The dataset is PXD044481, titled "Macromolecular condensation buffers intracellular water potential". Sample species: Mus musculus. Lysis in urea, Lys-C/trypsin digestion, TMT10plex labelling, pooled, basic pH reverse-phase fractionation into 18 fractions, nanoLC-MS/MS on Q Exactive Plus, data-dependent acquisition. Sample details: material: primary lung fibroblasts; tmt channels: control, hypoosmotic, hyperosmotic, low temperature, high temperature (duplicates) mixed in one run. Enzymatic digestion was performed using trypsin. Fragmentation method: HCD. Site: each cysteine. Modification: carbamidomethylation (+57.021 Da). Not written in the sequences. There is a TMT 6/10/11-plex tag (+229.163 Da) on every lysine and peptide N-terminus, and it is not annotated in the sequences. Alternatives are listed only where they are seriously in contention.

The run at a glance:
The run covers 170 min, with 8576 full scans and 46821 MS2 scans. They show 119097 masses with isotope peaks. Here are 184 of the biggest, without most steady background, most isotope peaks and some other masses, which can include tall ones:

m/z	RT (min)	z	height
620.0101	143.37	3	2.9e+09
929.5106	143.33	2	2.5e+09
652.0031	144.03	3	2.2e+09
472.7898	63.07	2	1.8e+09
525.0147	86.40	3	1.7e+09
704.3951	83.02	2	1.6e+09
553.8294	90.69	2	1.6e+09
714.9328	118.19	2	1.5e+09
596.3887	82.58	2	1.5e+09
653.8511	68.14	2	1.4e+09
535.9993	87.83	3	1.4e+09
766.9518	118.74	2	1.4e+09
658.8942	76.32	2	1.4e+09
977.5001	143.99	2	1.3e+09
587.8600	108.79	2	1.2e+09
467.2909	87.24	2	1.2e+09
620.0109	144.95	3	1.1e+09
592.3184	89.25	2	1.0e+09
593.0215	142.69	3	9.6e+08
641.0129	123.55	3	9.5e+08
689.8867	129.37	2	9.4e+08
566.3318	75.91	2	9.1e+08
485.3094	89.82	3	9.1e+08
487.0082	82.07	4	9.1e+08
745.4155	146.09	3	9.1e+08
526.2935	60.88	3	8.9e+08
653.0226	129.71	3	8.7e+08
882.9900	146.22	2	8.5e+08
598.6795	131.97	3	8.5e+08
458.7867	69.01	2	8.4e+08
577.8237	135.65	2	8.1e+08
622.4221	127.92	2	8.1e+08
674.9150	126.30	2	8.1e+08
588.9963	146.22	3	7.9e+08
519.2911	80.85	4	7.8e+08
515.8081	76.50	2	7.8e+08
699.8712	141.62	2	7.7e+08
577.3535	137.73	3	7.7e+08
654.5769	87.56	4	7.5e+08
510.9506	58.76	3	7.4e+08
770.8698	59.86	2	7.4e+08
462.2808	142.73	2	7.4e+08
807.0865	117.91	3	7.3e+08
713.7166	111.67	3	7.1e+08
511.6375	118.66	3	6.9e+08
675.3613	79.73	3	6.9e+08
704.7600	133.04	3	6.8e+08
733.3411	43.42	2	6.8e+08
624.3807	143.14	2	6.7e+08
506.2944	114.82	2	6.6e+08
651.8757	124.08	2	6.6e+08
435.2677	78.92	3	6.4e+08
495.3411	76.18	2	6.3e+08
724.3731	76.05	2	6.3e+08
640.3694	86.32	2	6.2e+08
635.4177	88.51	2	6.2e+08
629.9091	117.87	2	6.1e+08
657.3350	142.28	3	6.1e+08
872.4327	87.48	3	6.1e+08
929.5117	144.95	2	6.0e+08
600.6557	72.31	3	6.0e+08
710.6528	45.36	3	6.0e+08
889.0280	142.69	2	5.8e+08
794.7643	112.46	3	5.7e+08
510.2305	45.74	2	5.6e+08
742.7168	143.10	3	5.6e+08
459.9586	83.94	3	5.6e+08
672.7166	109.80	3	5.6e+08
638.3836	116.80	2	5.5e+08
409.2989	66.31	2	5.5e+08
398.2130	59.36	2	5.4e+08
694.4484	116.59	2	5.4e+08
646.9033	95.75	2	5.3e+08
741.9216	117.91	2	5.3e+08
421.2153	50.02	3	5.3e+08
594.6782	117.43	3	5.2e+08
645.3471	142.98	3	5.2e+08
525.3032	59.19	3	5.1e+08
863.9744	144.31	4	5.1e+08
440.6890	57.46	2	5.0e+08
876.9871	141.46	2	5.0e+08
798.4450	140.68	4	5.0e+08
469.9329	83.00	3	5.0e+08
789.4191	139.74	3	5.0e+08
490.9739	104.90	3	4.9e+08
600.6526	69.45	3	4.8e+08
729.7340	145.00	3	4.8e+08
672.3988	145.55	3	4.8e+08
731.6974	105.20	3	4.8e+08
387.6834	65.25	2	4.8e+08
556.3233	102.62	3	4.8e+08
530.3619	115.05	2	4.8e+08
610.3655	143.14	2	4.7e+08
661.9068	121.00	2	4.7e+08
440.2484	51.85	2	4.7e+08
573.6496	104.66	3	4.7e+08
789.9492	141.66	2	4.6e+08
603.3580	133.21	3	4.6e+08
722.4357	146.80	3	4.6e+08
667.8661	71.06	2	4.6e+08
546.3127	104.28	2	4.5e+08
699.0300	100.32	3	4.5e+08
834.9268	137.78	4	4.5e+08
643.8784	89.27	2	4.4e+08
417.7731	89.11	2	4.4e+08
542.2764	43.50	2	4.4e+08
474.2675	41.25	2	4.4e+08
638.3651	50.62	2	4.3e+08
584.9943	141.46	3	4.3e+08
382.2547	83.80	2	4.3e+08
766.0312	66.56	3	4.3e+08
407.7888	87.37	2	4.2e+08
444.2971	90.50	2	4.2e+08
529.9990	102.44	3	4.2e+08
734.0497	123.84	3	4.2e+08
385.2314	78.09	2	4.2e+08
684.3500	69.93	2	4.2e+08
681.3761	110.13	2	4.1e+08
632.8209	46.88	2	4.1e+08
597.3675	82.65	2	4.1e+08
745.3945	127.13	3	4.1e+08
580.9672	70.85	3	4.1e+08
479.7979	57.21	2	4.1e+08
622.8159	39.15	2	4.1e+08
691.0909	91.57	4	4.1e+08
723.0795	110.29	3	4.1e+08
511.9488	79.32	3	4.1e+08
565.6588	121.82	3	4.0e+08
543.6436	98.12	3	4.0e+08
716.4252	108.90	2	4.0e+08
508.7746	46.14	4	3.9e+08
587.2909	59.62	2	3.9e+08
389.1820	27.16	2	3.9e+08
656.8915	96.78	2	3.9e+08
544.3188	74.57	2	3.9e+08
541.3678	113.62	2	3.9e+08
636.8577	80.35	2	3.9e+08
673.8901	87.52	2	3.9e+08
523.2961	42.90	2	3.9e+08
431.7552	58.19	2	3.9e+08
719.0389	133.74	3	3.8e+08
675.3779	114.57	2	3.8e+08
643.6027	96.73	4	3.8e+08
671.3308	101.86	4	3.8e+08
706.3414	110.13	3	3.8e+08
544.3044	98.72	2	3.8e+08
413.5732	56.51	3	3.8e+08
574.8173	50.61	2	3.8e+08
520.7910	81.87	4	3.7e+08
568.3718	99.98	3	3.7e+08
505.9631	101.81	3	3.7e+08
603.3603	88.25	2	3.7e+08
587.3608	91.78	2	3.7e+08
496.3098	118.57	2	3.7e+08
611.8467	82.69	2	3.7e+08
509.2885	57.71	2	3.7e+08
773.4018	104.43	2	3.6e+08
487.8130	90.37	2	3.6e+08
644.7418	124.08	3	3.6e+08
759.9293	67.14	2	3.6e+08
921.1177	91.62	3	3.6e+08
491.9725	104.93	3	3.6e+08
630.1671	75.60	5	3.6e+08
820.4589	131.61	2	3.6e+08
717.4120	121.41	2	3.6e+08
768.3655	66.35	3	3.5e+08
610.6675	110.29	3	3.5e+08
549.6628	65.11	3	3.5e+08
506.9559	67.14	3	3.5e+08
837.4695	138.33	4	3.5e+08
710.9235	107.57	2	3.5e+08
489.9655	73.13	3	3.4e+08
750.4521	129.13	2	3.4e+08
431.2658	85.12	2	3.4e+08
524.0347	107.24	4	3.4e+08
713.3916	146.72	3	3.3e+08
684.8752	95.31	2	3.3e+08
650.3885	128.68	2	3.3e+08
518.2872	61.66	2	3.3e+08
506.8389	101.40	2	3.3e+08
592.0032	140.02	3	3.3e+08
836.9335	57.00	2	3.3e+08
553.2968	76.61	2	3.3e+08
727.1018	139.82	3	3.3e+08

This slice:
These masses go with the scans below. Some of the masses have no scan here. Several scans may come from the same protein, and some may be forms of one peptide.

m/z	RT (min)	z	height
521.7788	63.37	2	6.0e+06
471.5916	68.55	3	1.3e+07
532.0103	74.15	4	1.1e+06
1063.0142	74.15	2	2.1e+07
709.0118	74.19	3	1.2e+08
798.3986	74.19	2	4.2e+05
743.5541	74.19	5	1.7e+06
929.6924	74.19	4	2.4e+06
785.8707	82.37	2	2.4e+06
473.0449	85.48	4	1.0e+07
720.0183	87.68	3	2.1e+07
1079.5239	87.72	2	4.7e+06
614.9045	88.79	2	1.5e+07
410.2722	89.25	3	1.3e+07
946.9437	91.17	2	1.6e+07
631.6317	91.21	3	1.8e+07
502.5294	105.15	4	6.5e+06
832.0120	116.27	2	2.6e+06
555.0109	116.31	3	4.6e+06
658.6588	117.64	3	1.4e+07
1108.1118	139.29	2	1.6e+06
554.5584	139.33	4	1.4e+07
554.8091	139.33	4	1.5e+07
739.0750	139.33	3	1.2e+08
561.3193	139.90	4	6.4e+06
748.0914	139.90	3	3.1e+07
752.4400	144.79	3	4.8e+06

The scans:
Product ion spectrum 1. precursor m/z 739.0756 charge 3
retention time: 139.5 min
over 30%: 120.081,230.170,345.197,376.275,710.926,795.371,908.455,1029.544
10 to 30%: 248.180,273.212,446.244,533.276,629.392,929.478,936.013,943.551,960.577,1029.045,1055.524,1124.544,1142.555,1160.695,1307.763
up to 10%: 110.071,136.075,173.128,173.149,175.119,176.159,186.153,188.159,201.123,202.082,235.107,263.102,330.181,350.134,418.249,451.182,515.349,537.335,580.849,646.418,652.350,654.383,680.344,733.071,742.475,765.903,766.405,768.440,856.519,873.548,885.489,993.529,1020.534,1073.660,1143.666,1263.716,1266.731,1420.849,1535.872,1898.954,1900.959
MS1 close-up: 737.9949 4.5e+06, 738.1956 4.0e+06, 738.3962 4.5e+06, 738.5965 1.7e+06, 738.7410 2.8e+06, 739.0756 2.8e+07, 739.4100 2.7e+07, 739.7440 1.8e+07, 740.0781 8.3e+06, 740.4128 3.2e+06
Candidates:
- DTSFDLFSISNINRK, 99%
Protein: Thrombospondin-2 (Thbs2, Q03350)
Peak annotations: {"y1": 376.28, "y3": 646.42, "y5": 873.55, "y6": 960.58, "y7": 1073.66, "y7 2+": 537.34, "y8": 1160.70, "y8 2+": 580.85, "y9": 1307.76, "y9 2+": 654.38, "y10": 1420.85, "y10 2+": 710.93, "y11": 1535.87, "y11 2+": 768.44, "y13 2+": 885.49, "y14 2+": 936.01, "b1": 345.20, "b2": 446.24, "b3": 533.28, "b4": 680.34, "b5": 795.37, "b6": 908.46, "b7": 1055.52, "b8": 1142.56, "y2-NH3": 515.35, "y3-NH3": 629.39, "y4-NH3": 742.48, "y5-NH3": 856.52, "y6-NH3": 943.55, "y8-NH3": 1143.67, "b8-H2O": 1124.54, "a2": 418.25, "a4": 652.35, "p-H2O 3+": 733.07, "int(SI-CO)": 173.13, "int(SI)": 201.12, "int(SN)": 202.08, "int(SF)": 235.11, "int(FD)": 263.10, "int(SFD)": 350.13, "int(TSFD)": 451.18, "F immonium": 120.08, "tag ion": 230.17}

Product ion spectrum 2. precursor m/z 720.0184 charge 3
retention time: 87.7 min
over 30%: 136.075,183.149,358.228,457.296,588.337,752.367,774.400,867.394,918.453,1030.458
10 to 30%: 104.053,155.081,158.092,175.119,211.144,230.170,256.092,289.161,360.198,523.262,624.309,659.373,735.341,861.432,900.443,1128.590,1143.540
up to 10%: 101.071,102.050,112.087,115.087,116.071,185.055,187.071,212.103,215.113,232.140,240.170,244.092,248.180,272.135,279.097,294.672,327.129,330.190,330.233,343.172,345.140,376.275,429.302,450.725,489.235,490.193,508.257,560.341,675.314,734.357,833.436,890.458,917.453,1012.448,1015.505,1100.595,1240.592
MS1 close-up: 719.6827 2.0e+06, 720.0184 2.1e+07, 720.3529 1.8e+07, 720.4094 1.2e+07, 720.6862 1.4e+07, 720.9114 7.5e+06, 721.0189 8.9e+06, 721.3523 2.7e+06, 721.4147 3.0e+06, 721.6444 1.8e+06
Candidates:
- QVMADSGPIYDQTYAGGR, 99%
Protein: Thrombospondin-2 (Thbs2, Q03350)
Peak annotations: {"y1": 175.12, "y2": 232.14, "y3": 289.16, "y4": 360.20, "y5": 523.26, "y6": 624.31, "y7": 752.37, "y8": 867.39, "y9": 1030.46, "y10": 1143.54, "y11": 1240.59, "b1": 358.23, "b2": 457.30, "b3": 588.34, "b4": 659.37, "b5": 774.40, "b6": 861.43, "b7": 918.45, "b8": 1015.51, "b9": 1128.59, "y1-NH3": 158.09, "y2-NH3": 215.11, "y3-NH3": 272.14, "y4-NH3": 343.17, "y7-H2O": 734.36, "y7-NH3": 735.34, "y9-H2O": 1012.45, "b7-H2O": 900.44, "a1": 330.23, "a2": 429.30, "a3": 560.34, "a6": 833.44, "a7": 890.46, "a9": 1100.60, "int(GP)": 155.08, "int(PI-CO)": 183.15, "int(AD)": 187.07, "int(PI)": 211.14, "int(DQ)": 244.09, "int(YD)": 279.10, "int(DQT-H2O)": 327.13, "int(DQT)": 345.14, "int(PIYD)": 489.24, "Q immonium": 101.07, "M immonium": 104.05, "R-NH3 immonium": 112.09, "Y immonium": 136.08, "tag ion": 230.17}

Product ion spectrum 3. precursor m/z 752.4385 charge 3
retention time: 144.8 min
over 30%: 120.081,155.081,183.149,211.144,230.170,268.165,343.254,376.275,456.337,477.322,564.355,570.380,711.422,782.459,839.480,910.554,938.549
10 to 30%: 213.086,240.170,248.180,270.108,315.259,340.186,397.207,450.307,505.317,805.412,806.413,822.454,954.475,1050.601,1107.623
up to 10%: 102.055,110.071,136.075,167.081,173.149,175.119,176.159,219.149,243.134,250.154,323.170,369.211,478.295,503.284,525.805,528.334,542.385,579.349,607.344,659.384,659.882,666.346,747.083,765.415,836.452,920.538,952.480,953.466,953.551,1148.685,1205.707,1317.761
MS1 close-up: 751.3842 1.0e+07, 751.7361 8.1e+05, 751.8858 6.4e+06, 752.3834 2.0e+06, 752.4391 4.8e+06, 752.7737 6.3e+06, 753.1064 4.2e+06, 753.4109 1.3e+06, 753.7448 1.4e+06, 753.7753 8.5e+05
Candidates:
- ILNPDGVPLGPLEFSTK, 99%
Protein: Serine/threonine-protein kinase VRK2 (Vrk2, Q8BN21)
Peak annotations: {"y1": 376.28, "y2": 477.32, "y3": 564.36, "y4": 711.42, "y6": 953.55, "y7": 1050.60, "y7 2+": 525.81, "y8": 1107.62, "y10": 1317.76, "y10 2+": 659.38, "b1": 343.25, "b2": 456.34, "b3": 570.38, "b5": 782.46, "b6": 839.48, "b7": 938.55, "b9": 1148.69, "b10": 1205.71, "b6-NH3": 822.45, "b7-H2O": 920.54, "a1": 315.26, "a3": 542.39, "a7": 910.55, "int(GP)": 155.08, "int(PL-CO)": 183.15, "int(PL)": 211.14, "int(PD)": 213.09, "int(LE)": 243.13, "int(PLG)": 268.17, "int(PDG)": 270.11, "int(PLE)": 340.19, "int(GPLE)": 397.21, "int(PLGPLE)": 607.34, "E immonium": 102.06, "F immonium": 120.08, "tag ion": 230.17, "y10 2+ iso1": 659.88}

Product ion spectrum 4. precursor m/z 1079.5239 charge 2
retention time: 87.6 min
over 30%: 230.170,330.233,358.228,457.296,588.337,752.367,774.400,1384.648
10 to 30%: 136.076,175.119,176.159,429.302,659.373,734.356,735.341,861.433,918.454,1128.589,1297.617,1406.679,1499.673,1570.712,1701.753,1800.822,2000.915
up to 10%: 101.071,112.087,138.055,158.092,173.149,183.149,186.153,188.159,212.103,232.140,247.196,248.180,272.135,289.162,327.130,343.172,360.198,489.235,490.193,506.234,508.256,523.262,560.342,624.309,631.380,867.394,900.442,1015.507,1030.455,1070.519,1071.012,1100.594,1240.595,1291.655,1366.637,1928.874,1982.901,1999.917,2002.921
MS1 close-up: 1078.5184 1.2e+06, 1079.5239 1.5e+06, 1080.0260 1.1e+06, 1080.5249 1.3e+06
The same neutral mass as scan 2, in a different charge state and at about the same time. Recurring here: that scan's y3, y4, y5, y6, y7, y8, y9 and y11.
Candidates:
- QVMADSGPIYDQTYAGGR, 99%
Protein: Thrombospondin-2 (Thbs2, Q03350)
Peak annotations: {"y1": 175.12, "y2": 232.14, "y3": 289.16, "y4": 360.20, "y5": 523.26, "y6": 624.31, "y7": 752.37, "y8": 867.39, "y9": 1030.46, "y11": 1240.60, "y12": 1297.62, "y13": 1384.65, "y14": 1499.67, "y15": 1570.71, "y16": 1701.75, "y17": 1800.82, "b1": 358.23, "b2": 457.30, "b3": 588.34, "b4": 659.37, "b5": 774.40, "b6": 861.43, "b7": 918.45, "b8": 1015.51, "b9": 1128.59, "b10": 1291.66, "b11": 1406.68, "y1-NH3": 158.09, "y3-NH3": 272.14, "y4-NH3": 343.17, "y5-NH3": 506.23, "y7-H2O": 734.36, "y7-NH3": 735.34, "y13-H2O": 1366.64, "b7-H2O": 900.44, "a1": 330.23, "a2": 429.30, "a3": 560.34, "a4": 631.38, "a9": 1100.59, "p-H2O 2+": 1070.52, "p-NH3 2+": 1071.01, "int(PIYD)": 489.24, "Q immonium": 101.07, "R-NH3 immonium": 112.09, "Y immonium": 136.08, "tag ion": 230.17}

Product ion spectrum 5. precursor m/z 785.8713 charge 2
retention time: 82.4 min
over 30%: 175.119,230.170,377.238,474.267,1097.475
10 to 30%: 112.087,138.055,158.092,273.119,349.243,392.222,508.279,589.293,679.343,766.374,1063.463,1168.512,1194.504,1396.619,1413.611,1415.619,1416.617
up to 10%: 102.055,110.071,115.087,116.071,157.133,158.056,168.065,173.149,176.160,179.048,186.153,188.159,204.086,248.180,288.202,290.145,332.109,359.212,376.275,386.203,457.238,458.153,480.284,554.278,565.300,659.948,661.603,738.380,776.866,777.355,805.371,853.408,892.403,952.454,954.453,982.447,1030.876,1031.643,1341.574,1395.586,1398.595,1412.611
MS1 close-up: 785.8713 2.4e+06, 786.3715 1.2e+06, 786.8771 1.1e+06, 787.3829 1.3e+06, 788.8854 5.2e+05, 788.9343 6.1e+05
Candidates:
- FMGNSSEDALDR, 99%
Protein: Sodium/hydrogen exchanger 6 (Slc9a6, A1L3P4)
Peak annotations: {"y1": 175.12, "y2": 290.15, "y4": 474.27, "y5": 589.29, "y7": 805.37, "y8": 892.40, "y10": 1063.46, "y11": 1194.50, "b1": 377.24, "b2": 508.28, "b3": 565.30, "b4": 679.34, "b5": 766.37, "b6": 853.41, "b7": 982.45, "b8": 1097.48, "b9": 1168.51, "b11": 1396.62, "y1-NH3": 158.09, "y2-NH3": 273.12, "y3-NH3": 386.20, "y4-NH3": 457.24, "a1": 349.24, "a2": 480.28, "a5": 738.38, "a7": 954.45, "p-H2O 2+": 776.87, "p-NH3 2+": 777.36, "int(SED)": 332.11, "E immonium": 102.06, "R-NH3 immonium": 112.09, "tag ion": 230.17}

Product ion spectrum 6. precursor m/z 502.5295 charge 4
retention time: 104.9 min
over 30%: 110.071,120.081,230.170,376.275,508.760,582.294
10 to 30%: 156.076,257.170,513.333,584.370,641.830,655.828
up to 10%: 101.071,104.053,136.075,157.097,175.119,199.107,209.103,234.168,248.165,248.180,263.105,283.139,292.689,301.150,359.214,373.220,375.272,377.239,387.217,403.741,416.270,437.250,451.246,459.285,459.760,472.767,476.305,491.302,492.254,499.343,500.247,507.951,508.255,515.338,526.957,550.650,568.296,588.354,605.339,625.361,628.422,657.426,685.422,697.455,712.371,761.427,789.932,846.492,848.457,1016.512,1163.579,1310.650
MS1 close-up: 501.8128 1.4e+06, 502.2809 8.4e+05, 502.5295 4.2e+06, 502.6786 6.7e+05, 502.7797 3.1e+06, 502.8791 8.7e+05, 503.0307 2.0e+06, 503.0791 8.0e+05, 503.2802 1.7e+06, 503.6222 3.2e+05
Candidates:
- RQQMQDFFLAHK, 99%
Protein: Serrate RNA effector molecule homolog (Srrt, Q99MR6)
Peak annotations: {"y1": 376.28, "y2": 513.33, "y2 2+": 257.17, "y3": 584.37, "y3 2+": 292.69, "y4": 697.46, "b4 2+": 387.22, "b5 2+": 451.25, "b6": 1016.51, "b6 2+": 508.76, "b7": 1163.58, "b7 2+": 582.29, "b8": 1310.65, "b8 2+": 655.83, "b9 2+": 712.37, "b3-NH3": 625.36, "b6-NH3 2+": 500.25, "int(AH)": 209.10, "Q immonium": 101.07, "M immonium": 104.05, "H immonium": 110.07, "F immonium": 120.08, "tag ion": 230.17}

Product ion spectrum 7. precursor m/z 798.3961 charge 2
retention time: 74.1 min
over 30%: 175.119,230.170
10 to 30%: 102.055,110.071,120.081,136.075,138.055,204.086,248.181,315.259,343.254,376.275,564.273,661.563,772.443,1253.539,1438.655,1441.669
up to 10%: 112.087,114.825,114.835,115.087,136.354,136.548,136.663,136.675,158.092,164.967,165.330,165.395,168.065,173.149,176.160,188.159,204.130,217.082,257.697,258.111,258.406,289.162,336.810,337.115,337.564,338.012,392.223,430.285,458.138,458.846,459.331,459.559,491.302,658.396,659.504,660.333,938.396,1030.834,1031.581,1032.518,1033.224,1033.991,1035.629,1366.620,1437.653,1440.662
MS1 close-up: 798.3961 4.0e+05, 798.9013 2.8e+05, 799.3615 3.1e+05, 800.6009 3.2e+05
Candidates:
- LSVENMESSSQR, 99%
Protein: E3 ubiquitin-protein ligase RLIM (Rlim, Q9WTV7)
Peak annotations: {"y1": 175.12, "y5": 564.27, "y8": 938.40, "y11": 1253.54, "b1": 343.25, "b2": 430.29, "b4": 658.40, "b5": 772.44, "b7": 1032.52, "y1-NH3": 158.09, "a1": 315.26, "E immonium": 102.06, "R-NH3 immonium": 112.09, "tag ion": 230.17}

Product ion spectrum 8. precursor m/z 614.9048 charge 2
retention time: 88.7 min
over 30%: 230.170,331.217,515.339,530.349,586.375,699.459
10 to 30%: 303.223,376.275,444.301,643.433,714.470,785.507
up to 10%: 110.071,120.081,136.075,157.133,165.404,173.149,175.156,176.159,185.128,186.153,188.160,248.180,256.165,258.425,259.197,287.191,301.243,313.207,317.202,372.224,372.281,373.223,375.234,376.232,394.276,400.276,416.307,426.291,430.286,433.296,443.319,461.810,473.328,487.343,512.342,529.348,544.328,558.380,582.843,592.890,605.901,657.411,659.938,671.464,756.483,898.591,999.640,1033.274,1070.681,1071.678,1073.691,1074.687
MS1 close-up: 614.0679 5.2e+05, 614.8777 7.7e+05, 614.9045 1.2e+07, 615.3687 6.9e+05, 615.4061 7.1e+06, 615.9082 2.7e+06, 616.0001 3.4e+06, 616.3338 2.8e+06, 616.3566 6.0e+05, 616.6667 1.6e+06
Candidates:
- TIAALPGK, 99%
Protein: Protein deacetylase HDAC6 (Hdac6, Q9Z2V5)
Peak annotations: {"y1": 376.28, "y2": 433.30, "y3": 530.35, "y4": 643.43, "y5": 714.47, "y6": 785.51, "y7": 898.59, "b1": 331.22, "b2": 444.30, "b3": 515.34, "b4": 586.38, "b5": 699.46, "y3-H2O": 512.34, "b2-H2O": 426.29, "a1": 303.22, "a2": 416.31, "a3": 487.34, "a4": 558.38, "a5": 671.46, "p-H2O 2+": 605.90, "int(IA-CO)": 157.13, "int(IA)": 185.13, "int(IAA)": 256.17, "tag ion": 230.17}

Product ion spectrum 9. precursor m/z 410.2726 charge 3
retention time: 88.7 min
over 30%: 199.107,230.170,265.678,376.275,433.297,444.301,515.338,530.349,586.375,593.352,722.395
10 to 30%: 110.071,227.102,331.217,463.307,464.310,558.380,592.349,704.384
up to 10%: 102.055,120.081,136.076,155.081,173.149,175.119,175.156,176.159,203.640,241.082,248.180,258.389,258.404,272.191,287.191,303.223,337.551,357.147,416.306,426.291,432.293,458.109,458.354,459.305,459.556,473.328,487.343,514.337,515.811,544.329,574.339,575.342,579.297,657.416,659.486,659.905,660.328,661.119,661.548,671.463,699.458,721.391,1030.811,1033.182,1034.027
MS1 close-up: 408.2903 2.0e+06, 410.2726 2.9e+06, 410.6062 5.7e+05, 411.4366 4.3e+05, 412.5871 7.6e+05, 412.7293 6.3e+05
The same neutral mass as scan 8, in a different charge state and at about the same time. Recurring here: scan 8's b1, b2, b3, b4, b5, y1, y2 and y3.
Candidates:
- TIAALPGK, 99%
Protein: Protein deacetylase HDAC6 (Hdac6, Q9Z2V5)
Peak annotations: {"y1": 376.28, "y2": 433.30, "y3": 530.35, "y3 2+": 265.68, "b1": 331.22, "b2": 444.30, "b3": 515.34, "b4": 586.38, "b5": 699.46, "b2-H2O": 426.29, "a1": 303.22, "a2": 416.31, "a3": 487.34, "a4": 558.38, "a5": 671.46, "int(PG)": 155.08, "tag ion": 230.17}

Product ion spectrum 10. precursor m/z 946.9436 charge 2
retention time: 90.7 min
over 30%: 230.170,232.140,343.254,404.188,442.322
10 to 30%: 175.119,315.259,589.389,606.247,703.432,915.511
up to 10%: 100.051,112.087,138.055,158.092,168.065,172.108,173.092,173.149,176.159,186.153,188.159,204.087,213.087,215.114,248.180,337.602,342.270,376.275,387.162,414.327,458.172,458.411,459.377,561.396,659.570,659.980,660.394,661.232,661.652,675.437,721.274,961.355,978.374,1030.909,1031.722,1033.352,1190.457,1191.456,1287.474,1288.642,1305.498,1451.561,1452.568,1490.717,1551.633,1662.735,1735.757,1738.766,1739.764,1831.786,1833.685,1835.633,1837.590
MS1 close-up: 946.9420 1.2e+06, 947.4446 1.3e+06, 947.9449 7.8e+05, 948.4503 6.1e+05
Candidates:
- LVFNPDQEDSDGDGR, 99%
Protein: Thrombospondin-2 (Thbs2, Q03350)
Peak annotations: {"y1": 175.12, "y2": 232.14, "y4": 404.19, "y6": 606.25, "y7": 721.27, "y9": 978.37, "y11": 1190.46, "y13": 1451.56, "b1": 343.25, "b2": 442.32, "b3": 589.39, "b4": 703.43, "b6": 915.51, "y1-NH3": 158.09, "y2-NH3": 215.11, "y4-NH3": 387.16, "y9-NH3": 961.36, "y12-NH3": 1287.47, "a1": 315.26, "a2": 414.33, "a3": 561.40, "a4": 675.44, "int(PD)": 213.09, "R-NH3 immonium": 112.09, "tag ion": 230.17, "y11 iso1": 1191.46}

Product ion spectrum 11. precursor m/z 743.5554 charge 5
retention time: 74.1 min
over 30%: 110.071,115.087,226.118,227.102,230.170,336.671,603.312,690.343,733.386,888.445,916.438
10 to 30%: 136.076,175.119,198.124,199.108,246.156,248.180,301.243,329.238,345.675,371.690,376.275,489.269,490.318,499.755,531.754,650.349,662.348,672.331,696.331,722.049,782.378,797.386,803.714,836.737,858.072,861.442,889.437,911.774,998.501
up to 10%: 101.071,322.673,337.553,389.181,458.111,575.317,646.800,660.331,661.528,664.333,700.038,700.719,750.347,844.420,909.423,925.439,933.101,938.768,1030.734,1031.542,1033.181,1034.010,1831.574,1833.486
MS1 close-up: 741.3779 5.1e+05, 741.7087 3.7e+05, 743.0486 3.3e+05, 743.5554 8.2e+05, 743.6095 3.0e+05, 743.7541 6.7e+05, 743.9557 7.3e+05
Candidates:
- VCNSPEPQYGGKDCVGDVTEHQM(+15.99)CNK with an M+1 precursor, 99%
Protein: Thrombospondin-2 (Thbs2, Q03350)
Peak annotations: {"y1": 376.28, "y2": 490.32, "y3": 650.35, "y4": 797.39, "y5": 925.44, "y6 2+": 531.75, "y8 2+": 646.80, "y9 2+": 696.33, "y17 3+": 803.71, "y18 3+": 858.07, "y20 3+": 933.10, "b1": 329.24, "b2": 489.27, "b3": 603.31, "b4": 690.34, "b6": 916.44, "y4-CH4SO": 733.39, "y5-CH4SO": 861.44, "y6-CH4SO": 998.50, "y6-CH4SO 2+": 499.76, "y9-CH4SO 2+": 664.33, "b4-H2O": 672.33, "a1": 301.24, "a3": 575.32, "a4": 662.35, "a6": 888.45, "int(PQ-CO)": 198.12, "int(PE-CO)": 199.11, "int(PQ)": 226.12, "int(PE)": 227.10, "int(PQY)": 389.18, "Q immonium": 101.07, "H immonium": 110.07, "Y immonium": 136.08, "tag ion": 230.17}

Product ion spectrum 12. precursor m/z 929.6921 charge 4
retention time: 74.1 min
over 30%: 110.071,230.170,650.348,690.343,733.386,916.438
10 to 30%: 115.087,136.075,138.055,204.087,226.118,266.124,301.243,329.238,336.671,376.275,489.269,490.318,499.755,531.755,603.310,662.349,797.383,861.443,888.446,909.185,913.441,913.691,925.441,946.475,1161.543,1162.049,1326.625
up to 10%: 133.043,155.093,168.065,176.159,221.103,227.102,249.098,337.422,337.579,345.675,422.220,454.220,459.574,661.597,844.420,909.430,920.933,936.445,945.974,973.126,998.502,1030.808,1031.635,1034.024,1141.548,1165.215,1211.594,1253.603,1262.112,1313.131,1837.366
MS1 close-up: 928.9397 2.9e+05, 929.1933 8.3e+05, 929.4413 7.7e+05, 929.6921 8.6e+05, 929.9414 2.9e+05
Candidates:
- VCNSPEPQYGGKDCVGDVTEHQM(+15.99)CNK with an M+3 precursor, 99%
Protein: Thrombospondin-2 (Thbs2, Q03350)
Peak annotations: {"y1": 376.28, "y2": 490.32, "y3": 650.35, "y4": 797.38, "y5": 925.44, "y6 2+": 531.76, "b1": 329.24, "b2": 489.27, "b3": 603.31, "b4": 690.34, "b6": 916.44, "b8": 1141.55, "b13 2+": 945.97, "b17 2+": 1161.54, "y4-CH4SO": 733.39, "y5-CH4SO": 861.44, "y6-CH4SO": 998.50, "y6-CH4SO 2+": 499.76, "a1": 301.24, "a4": 662.35, "a6": 888.45, "int(PQ)": 226.12, "int(PE)": 227.10, "int(HQ)": 266.12, "H immonium": 110.07, "C(cam) immonium": 133.04, "Y immonium": 136.08, "tag ion": 230.17, "b13 2+ iso1": 946.48, "b17 2+ iso1": 1162.05}

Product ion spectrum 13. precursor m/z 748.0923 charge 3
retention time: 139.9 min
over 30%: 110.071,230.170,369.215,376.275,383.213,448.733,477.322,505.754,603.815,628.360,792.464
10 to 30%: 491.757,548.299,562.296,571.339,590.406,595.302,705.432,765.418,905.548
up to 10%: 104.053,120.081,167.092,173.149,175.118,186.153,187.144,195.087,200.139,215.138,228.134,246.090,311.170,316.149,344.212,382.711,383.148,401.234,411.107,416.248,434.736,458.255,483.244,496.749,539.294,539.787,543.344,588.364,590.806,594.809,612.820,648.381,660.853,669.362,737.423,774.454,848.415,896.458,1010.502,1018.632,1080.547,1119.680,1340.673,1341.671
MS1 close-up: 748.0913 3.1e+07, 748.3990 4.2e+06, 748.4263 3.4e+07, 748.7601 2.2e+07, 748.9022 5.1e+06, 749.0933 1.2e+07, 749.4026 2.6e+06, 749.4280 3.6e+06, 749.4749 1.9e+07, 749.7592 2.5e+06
Candidates:
- NGGLGHMNITLLSDITK, 99%
Protein: Thioredoxin-dependent peroxide reductase, mitochondrial (Prdx3, P20108)
Peak annotations: {"y1": 376.28, "y2": 477.32, "y3": 590.41, "y4": 705.43, "y5": 792.46, "y6": 905.55, "y7": 1018.63, "y8": 1119.68, "b1": 344.21, "b2": 401.23, "b3": 458.26, "b4": 571.34, "b5": 628.36, "b6": 765.42, "b6 2+": 383.21, "b7": 896.46, "b7 2+": 448.73, "b8": 1010.50, "b8 2+": 505.75, "b9 2+": 562.30, "b10 2+": 612.82, "b11 2+": 669.36, "y5-H2O": 774.45, "b8-H2O 2+": 496.75, "b10-H2O 2+": 603.82, "b11-NH3 2+": 660.85, "a4": 543.34, "a6": 737.42, "int(GH-CO)": 167.09, "int(IT-CO)": 187.14, "int(GH)": 195.09, "int(NI-CO)": 200.14, "int(IT)": 215.14, "int(NI)": 228.13, "int(MN)": 246.09, "int(LSD)": 316.15, "int(HMN)": 383.15, "M immonium": 104.05, "H immonium": 110.07, "tag ion": 230.17}

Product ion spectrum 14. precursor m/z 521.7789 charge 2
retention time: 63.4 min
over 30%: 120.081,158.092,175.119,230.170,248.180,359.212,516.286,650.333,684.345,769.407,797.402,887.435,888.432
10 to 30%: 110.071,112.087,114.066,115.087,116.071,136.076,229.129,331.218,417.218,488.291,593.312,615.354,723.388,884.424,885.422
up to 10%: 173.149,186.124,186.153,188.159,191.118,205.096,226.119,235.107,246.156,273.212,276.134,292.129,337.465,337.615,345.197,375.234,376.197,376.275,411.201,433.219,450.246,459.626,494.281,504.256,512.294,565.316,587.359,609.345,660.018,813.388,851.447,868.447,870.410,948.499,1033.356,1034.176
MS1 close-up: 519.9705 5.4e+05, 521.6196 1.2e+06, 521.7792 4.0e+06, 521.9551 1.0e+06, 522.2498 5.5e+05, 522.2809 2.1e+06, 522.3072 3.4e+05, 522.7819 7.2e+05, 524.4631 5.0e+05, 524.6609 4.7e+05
Candidates:
- EYAGFAR, 95%
Protein: A-kinase anchoring protein 17A (Akap17a, A0AAA9WW07)
Peak annotations: {"y1": 175.12, "y2": 246.16, "y4": 450.25, "y6": 684.35, "b1": 359.21, "b3": 593.31, "b4": 650.33, "b5": 797.40, "b6": 868.45, "y1-NH3": 158.09, "y2-NH3": 229.13, "y3-NH3": 376.20, "y4-NH3": 433.22, "a1": 331.22, "a2": 494.28, "a3": 565.32, "a5": 769.41, "int(GF)": 205.10, "int(YA)": 235.11, "int(AGF)": 276.13, "int(YAG)": 292.13, "R-NH3 immonium": 112.09, "F immonium": 120.08, "Y immonium": 136.08, "tag ion": 230.17}

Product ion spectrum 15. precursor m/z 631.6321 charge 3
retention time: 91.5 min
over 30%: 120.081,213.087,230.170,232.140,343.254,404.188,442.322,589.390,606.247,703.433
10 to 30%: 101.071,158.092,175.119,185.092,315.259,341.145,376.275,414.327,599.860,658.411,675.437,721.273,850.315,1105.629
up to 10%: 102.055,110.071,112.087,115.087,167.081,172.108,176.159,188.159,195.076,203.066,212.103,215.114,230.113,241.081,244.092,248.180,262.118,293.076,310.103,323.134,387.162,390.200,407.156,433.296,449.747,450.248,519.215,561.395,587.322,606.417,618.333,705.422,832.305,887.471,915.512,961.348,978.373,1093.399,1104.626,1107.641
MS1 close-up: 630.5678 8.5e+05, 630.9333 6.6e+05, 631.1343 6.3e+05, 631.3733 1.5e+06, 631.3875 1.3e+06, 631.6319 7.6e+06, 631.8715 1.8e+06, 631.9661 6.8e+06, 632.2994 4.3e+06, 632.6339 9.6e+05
Same neutral mass as scan 10, in a different charge state. Shared peaks include scan 10's b4, b6, y1, y2, y4, y6, y7 and y9.
Candidates:
- LVFNPDQEDSDGDGR, 99%
Protein: Thrombospondin-2 (Thbs2, Q03350)
Peak annotations: {"y1": 175.12, "y2": 232.14, "y4": 404.19, "y5": 519.22, "y6": 606.25, "y7": 721.27, "y8": 850.32, "y9": 978.37, "y10": 1093.40, "b1": 343.25, "b2": 442.32, "b3": 589.39, "b4": 703.43, "b6": 915.51, "y1-NH3": 158.09, "y2-NH3": 215.11, "y4-NH3": 387.16, "y8-H2O": 832.31, "y9-NH3": 961.35, "a1": 315.26, "a2": 414.33, "a3": 561.40, "a4": 675.44, "int(PD-CO)": 185.09, "int(DS)": 203.07, "int(NP)": 212.10, "int(PD)": 213.09, "int(DQ)": 244.09, "int(FN)": 262.12, "int(PDQ)": 341.15, "Q immonium": 101.07, "E immonium": 102.06, "R-NH3 immonium": 112.09, "F immonium": 120.08, "tag ion": 230.17}

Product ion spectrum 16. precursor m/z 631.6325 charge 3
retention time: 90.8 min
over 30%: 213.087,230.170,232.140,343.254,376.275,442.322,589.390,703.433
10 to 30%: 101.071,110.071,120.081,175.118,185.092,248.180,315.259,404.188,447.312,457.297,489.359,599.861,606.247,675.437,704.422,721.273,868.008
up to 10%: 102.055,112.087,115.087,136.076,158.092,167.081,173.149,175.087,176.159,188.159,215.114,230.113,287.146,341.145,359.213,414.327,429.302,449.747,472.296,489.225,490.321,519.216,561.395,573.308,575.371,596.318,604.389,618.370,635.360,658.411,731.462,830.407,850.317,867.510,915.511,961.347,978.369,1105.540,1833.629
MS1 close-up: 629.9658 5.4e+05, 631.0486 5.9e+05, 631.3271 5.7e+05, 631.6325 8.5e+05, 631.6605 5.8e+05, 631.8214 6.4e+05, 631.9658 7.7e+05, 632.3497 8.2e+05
The same precursor as scan 15. Recurring here: scan 15's y1, y2, y4, y5, y6, y7, y8 and y9.
Candidates:
- LVFNPDQEDSDGDGR, 99%
Protein: Thrombospondin-2 (Thbs2, Q03350)
Peak annotations: {"y1": 175.12, "y2": 232.14, "y4": 404.19, "y5": 519.22, "y6": 606.25, "y7": 721.27, "y8": 850.32, "y9": 978.37, "b1": 343.25, "b2": 442.32, "b3": 589.39, "b4": 703.43, "b6": 915.51, "y1-NH3": 158.09, "y2-NH3": 215.11, "y9-NH3": 961.35, "a1": 315.26, "a2": 414.33, "a3": 561.40, "a4": 675.44, "int(PD-CO)": 185.09, "int(PD)": 213.09, "int(PDQ)": 341.15, "Q immonium": 101.07, "E immonium": 102.06, "R-NH3 immonium": 112.09, "F immonium": 120.08, "tag ion": 230.17}

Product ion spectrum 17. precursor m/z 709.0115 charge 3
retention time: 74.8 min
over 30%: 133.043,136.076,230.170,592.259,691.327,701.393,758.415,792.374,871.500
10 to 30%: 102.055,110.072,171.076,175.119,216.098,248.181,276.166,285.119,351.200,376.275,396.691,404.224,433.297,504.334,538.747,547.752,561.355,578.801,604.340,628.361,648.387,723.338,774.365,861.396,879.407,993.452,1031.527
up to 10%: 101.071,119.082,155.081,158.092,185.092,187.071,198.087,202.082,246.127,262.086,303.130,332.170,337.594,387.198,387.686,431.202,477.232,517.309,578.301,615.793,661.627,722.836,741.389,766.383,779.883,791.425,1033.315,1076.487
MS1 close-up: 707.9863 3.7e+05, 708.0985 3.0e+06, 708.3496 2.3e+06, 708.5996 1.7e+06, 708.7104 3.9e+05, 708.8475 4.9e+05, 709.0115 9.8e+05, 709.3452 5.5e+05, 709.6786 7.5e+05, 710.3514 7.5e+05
Candidates:
- SCDVTSNTCLGPSIQTR, 99%
Protein: Thrombospondin-2 (Thbs2, Q03350)
Peak annotations: {"y1": 175.12, "y2": 276.17, "y3": 404.22, "y4": 517.31, "y5": 604.34, "y6": 701.39, "y6 2+": 351.20, "y7": 758.42, "y8": 871.50, "y9": 1031.53, "b2": 477.23, "b3": 592.26, "b4": 691.33, "b5": 792.37, "b6": 879.41, "b7": 993.45, "y1-NH3": 158.09, "y3-NH3": 387.20, "y7-NH3": 741.39, "b5-H2O": 774.37, "b6-H2O": 861.40, "b8-H2O": 1076.49, "int(GP)": 155.08, "int(PS)": 185.09, "int(NT-H2O)": 198.09, "int(SN)": 202.08, "int(NT)": 216.10, "int(TC)": 262.09, "int(TSN-H2O)": 285.12, "int(TSN)": 303.13, "Q immonium": 101.07, "C(cam) immonium": 133.04, "tag ion": 230.17}

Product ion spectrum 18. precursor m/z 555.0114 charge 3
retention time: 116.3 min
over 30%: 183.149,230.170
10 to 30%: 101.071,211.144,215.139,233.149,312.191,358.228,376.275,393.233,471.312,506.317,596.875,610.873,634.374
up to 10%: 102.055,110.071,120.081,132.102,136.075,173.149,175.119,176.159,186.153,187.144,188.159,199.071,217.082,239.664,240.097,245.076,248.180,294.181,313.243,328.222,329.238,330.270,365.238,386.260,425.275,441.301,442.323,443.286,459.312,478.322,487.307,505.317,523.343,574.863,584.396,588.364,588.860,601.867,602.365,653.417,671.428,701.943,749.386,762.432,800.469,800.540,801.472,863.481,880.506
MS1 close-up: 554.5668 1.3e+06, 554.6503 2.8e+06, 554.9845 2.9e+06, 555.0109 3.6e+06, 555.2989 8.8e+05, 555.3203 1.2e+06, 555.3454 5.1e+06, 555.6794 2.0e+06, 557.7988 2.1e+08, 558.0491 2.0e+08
Candidates:
- YIQQTKPLTL, 99%
Protein: Cleavage and polyadenylation specificity factor subunit 5 (Nudt21, Q9CQF3)
Peak annotations: {"y1": 132.10, "y2": 233.15, "y4": 443.29, "y5": 800.54, "b1": 393.23, "b2": 506.32, "b3": 634.37, "b4": 762.43, "b5": 863.48, "b6 2+": 610.87, "y2-H2O": 215.14, "y3-H2O": 328.22, "y4-H2O": 425.28, "b6-H2O 2+": 601.87, "b6-NH3 2+": 602.37, "a1": 365.24, "a2": 478.32, "int(PLT-H2O)": 294.18, "int(PLT)": 312.19, "Q immonium": 101.07, "Y immonium": 136.08, "tag ion": 230.17}

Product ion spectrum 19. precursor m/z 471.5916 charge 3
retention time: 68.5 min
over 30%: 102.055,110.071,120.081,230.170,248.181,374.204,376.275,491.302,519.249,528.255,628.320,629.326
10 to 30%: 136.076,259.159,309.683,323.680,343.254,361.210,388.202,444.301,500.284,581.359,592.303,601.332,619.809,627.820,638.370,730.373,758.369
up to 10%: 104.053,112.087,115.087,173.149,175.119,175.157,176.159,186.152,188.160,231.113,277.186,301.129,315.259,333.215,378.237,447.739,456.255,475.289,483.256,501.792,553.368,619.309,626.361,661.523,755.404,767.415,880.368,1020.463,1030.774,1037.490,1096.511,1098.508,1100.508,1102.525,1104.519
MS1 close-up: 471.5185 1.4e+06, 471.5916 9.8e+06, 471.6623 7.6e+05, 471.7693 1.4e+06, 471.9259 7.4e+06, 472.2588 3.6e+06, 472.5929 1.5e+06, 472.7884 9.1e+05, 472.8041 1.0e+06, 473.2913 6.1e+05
Candidates:
- MREEFDK, 99%
Protein: Cleavage and polyadenylation specificity factor subunit 5 (Nudt21, Q9CQF3)
Peak annotations: {"y1": 376.28, "y2": 491.30, "y3": 638.37, "y4": 767.42, "b1": 361.21, "b2 2+": 259.16, "b3 2+": 323.68, "b4 2+": 388.20, "b6": 1037.49, "b6 2+": 519.25, "b2-NH3": 500.28, "b3-NH3": 629.33, "b4-NH3": 758.37, "b6-NH3": 1020.46, "a1": 333.22, "E immonium": 102.06, "M immonium": 104.05, "R-NH3 immonium": 112.09, "F immonium": 120.08, "tag ion": 230.17}

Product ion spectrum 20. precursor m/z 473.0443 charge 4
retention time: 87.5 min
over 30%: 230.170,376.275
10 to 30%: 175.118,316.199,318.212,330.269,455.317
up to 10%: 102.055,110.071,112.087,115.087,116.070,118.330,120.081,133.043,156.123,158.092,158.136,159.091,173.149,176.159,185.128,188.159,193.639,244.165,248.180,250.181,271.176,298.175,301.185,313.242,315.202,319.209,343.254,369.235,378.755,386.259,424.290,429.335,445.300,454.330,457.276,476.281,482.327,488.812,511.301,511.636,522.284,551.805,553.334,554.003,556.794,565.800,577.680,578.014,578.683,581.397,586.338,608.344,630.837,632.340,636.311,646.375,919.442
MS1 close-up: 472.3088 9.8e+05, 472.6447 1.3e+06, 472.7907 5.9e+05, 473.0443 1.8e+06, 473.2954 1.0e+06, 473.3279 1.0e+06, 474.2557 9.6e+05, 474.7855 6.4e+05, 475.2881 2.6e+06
Candidates:
- RLVWEENKK, 99%
Protein: Protein CTLA-2-alpha (Ctla2a, P12399)
Peak annotations: {"y1": 376.28, "y3 2+": 424.29, "y4 2+": 488.81, "y5 2+": 553.33, "y6 2+": 646.38, "b1 2+": 193.64, "b2 2+": 250.18, "b5 2+": 457.28, "b2-NH3": 482.33, "b3-NH3": 581.40, "E immonium": 102.06, "R-NH3 immonium": 112.09, "W immonium": 159.09, "tag ion": 230.17}

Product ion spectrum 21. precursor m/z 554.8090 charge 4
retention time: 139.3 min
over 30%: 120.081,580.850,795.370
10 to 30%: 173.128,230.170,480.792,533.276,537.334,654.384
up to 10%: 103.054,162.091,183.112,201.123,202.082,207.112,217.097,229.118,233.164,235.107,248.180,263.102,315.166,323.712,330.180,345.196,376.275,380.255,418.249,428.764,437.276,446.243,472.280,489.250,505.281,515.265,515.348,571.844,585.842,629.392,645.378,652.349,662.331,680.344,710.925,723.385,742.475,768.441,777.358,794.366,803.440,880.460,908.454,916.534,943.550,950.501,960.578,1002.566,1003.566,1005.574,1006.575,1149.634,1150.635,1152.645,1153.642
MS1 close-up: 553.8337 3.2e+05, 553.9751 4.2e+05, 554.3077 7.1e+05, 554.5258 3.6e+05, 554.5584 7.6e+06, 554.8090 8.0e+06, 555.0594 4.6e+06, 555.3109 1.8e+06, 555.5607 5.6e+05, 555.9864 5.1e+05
Candidates:
- DTSFDLFSISNINRK with an M+1 precursor, 99%
Protein: Thrombospondin-2 (Thbs2, Q03350)
Peak annotations: {"y1": 376.28, "y3 2+": 323.71, "y4 2+": 380.26, "y5 2+": 437.28, "y6": 960.58, "y6 2+": 480.79, "y7 2+": 537.33, "y8 2+": 580.85, "y9 2+": 654.38, "y10 2+": 710.93, "y11 2+": 768.44, "b1": 345.20, "b2": 446.24, "b3": 533.28, "b4": 680.34, "b5": 795.37, "b6": 908.45, "y2-NH3": 515.35, "y3-NH3": 629.39, "y4-NH3": 742.48, "y5-NH3 2+": 428.76, "y6-NH3": 943.55, "y6-NH3 2+": 472.28, "y8-H2O 2+": 571.84, "y9-H2O 2+": 645.38, "b3-H2O": 515.27, "b4-H2O": 662.33, "b5-H2O": 777.36, "a2": 418.25, "a3": 505.28, "a4": 652.35, "a6": 880.46, "int(SI-CO)": 173.13, "int(SI-H2O)": 183.11, "int(SI)": 201.12, "int(SN)": 202.08, "int(SF-CO)": 207.11, "int(SF-H2O)": 217.10, "int(DL)": 229.12, "int(SF)": 235.11, "int(FD)": 263.10, "int(ISN)": 315.17, "F immonium": 120.08, "tag ion": 230.17}

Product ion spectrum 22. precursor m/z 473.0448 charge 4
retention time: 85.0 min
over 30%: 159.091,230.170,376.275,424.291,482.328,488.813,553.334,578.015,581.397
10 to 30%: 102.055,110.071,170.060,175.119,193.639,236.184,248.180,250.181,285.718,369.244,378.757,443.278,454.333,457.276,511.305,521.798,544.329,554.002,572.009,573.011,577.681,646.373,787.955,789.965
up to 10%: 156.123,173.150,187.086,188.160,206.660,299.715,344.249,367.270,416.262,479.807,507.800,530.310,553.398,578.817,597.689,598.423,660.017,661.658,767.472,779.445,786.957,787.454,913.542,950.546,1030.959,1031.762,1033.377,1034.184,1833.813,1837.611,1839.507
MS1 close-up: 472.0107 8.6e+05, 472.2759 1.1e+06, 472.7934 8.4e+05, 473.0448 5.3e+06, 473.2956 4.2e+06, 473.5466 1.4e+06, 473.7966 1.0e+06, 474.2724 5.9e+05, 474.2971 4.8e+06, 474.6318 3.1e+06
The same precursor as scan 20, but 3 min earlier. The peaks in common include that scan's b1 2+, b2 2+, b5 2+, y1, y3 2+, y4 2+, y5 2+ and y6 2+.
Candidates:
- RLVWEENKK, 99%
Protein: Protein CTLA-2-alpha (Ctla2a, P12399)
Peak annotations: {"y1": 376.28, "y2 2+": 367.27, "y3 2+": 424.29, "y4 2+": 488.81, "y5 2+": 553.33, "y6 2+": 646.37, "b1 2+": 193.64, "b2 2+": 250.18, "b3": 598.42, "b3 2+": 299.72, "b5": 913.54, "b5 2+": 457.28, "b6 2+": 521.80, "b7 2+": 578.82, "y4-H2O 2+": 479.81, "y5-H2O 2+": 544.33, "b2-NH3": 482.33, "b3-NH3": 581.40, "b4-NH3": 767.47, "E immonium": 102.06, "W immonium": 159.09, "tag ion": 230.17}

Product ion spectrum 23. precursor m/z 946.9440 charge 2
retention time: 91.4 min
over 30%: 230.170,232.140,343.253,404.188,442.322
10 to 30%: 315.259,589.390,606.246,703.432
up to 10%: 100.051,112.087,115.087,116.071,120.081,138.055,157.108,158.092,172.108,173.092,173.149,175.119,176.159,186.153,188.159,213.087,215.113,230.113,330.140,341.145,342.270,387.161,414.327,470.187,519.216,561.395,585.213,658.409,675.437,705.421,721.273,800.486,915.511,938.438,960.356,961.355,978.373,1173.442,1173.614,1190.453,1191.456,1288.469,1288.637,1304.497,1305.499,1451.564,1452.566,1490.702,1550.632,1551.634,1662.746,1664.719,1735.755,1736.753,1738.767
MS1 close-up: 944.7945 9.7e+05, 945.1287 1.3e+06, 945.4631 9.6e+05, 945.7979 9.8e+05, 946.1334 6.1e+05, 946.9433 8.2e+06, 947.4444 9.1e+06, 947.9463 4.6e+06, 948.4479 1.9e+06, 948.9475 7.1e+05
Same precursor as scan 10. Recurring here: scan 10's y1, y2, y4, y6, y7, y9, y11 and y13.
Candidates:
- LVFNPDQEDSDGDGR, 99%
Protein: Thrombospondin-2 (Thbs2, Q03350)
Peak annotations: {"y1": 175.12, "y2": 232.14, "y4": 404.19, "y5": 519.22, "y6": 606.25, "y7": 721.27, "y9": 978.37, "y11": 1190.45, "y12": 1304.50, "y13": 1451.56, "y14": 1550.63, "b1": 343.25, "b2": 442.32, "b3": 589.39, "b4": 703.43, "b5": 800.49, "b6": 915.51, "y1-H2O": 157.11, "y1-NH3": 158.09, "y2-NH3": 215.11, "y3-NH3": 330.14, "y4-NH3": 387.16, "y9-H2O": 960.36, "y9-NH3": 961.36, "a1": 315.26, "a2": 414.33, "a3": 561.40, "a4": 675.44, "p-NH3 2+": 938.44, "int(PD)": 213.09, "int(PDQ)": 341.15, "int(PDQE)": 470.19, "int(PDQED)": 585.21, "R-NH3 immonium": 112.09, "F immonium": 120.08, "tag ion": 230.17, "y11 iso1": 1191.46}

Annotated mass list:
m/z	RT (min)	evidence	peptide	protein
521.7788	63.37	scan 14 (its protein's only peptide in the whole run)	EYAGFAR	Akap17a (rests on one peptide)
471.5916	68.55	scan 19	MREEFDK	Nudt21
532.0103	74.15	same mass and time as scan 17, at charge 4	SCDVTSNTCLGPSIQTR	Thbs2
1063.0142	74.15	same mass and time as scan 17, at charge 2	SCDVTSNTCLGPSIQTR	Thbs2
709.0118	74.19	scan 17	SCDVTSNTCLGPSIQTR	Thbs2
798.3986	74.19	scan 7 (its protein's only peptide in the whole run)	LSVENMESSSQR	Rlim (rests on one peptide)
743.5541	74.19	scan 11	VCNSPEPQYGGKDCVGDVTEHQM(+15.99)CNK with an M+1 precursor	Thbs2
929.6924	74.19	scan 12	VCNSPEPQYGGKDCVGDVTEHQM(+15.99)CNK with an M+3 precursor	Thbs2
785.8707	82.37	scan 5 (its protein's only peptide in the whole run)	FMGNSSEDALDR	Slc9a6 (rests on one peptide)
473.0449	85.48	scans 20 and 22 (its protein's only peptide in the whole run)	RLVWEENKK	Ctla2a (rests on one peptide)
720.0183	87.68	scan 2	QVMADSGPIYDQTYAGGR	Thbs2
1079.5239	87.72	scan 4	QVMADSGPIYDQTYAGGR	Thbs2
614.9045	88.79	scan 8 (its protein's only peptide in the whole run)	TIAALPGK	Hdac6 (rests on one peptide)
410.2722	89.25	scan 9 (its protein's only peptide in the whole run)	TIAALPGK	Hdac6 (rests on one peptide)
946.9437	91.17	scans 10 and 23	LVFNPDQEDSDGDGR	Thbs2
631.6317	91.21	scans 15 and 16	LVFNPDQEDSDGDGR	Thbs2
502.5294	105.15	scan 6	RQQMQDFFLAHK	Srrt
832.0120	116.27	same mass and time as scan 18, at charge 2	YIQQTKPLTL	Nudt21
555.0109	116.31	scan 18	YIQQTKPLTL	Nudt21
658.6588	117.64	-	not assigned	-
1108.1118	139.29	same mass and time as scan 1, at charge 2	DTSFDLFSISNINRK	Thbs2
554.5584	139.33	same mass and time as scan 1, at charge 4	DTSFDLFSISNINRK	Thbs2
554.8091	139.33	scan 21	DTSFDLFSISNINRK with an M+1 precursor	Thbs2
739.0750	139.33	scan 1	DTSFDLFSISNINRK	Thbs2
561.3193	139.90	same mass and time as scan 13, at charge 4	NGGLGHMNITLLSDITK	Prdx3
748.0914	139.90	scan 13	NGGLGHMNITLLSDITK	Prdx3
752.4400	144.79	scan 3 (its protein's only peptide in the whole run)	ILNPDGVPLGPLEFSTK	Vrk2 (rests on one peptide)

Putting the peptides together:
- Scans 1, 2, 4, 10, 11, 12, 15, 16, 17, 21 and 23: 5 peptides of Thrombospondin-2 (Thbs2, Q03350). These scans cover residues 24-38, 407-423, 520-545, 914-928 and 1132-1149 of its 1172 residues.
- Scans 18 and 19: 2 peptides of Cleavage and polyadenylation specificity factor subunit 5 (Nudt21, Q9CQF3). These scans cover residues 24-33 and 67-73 of its 227 residues.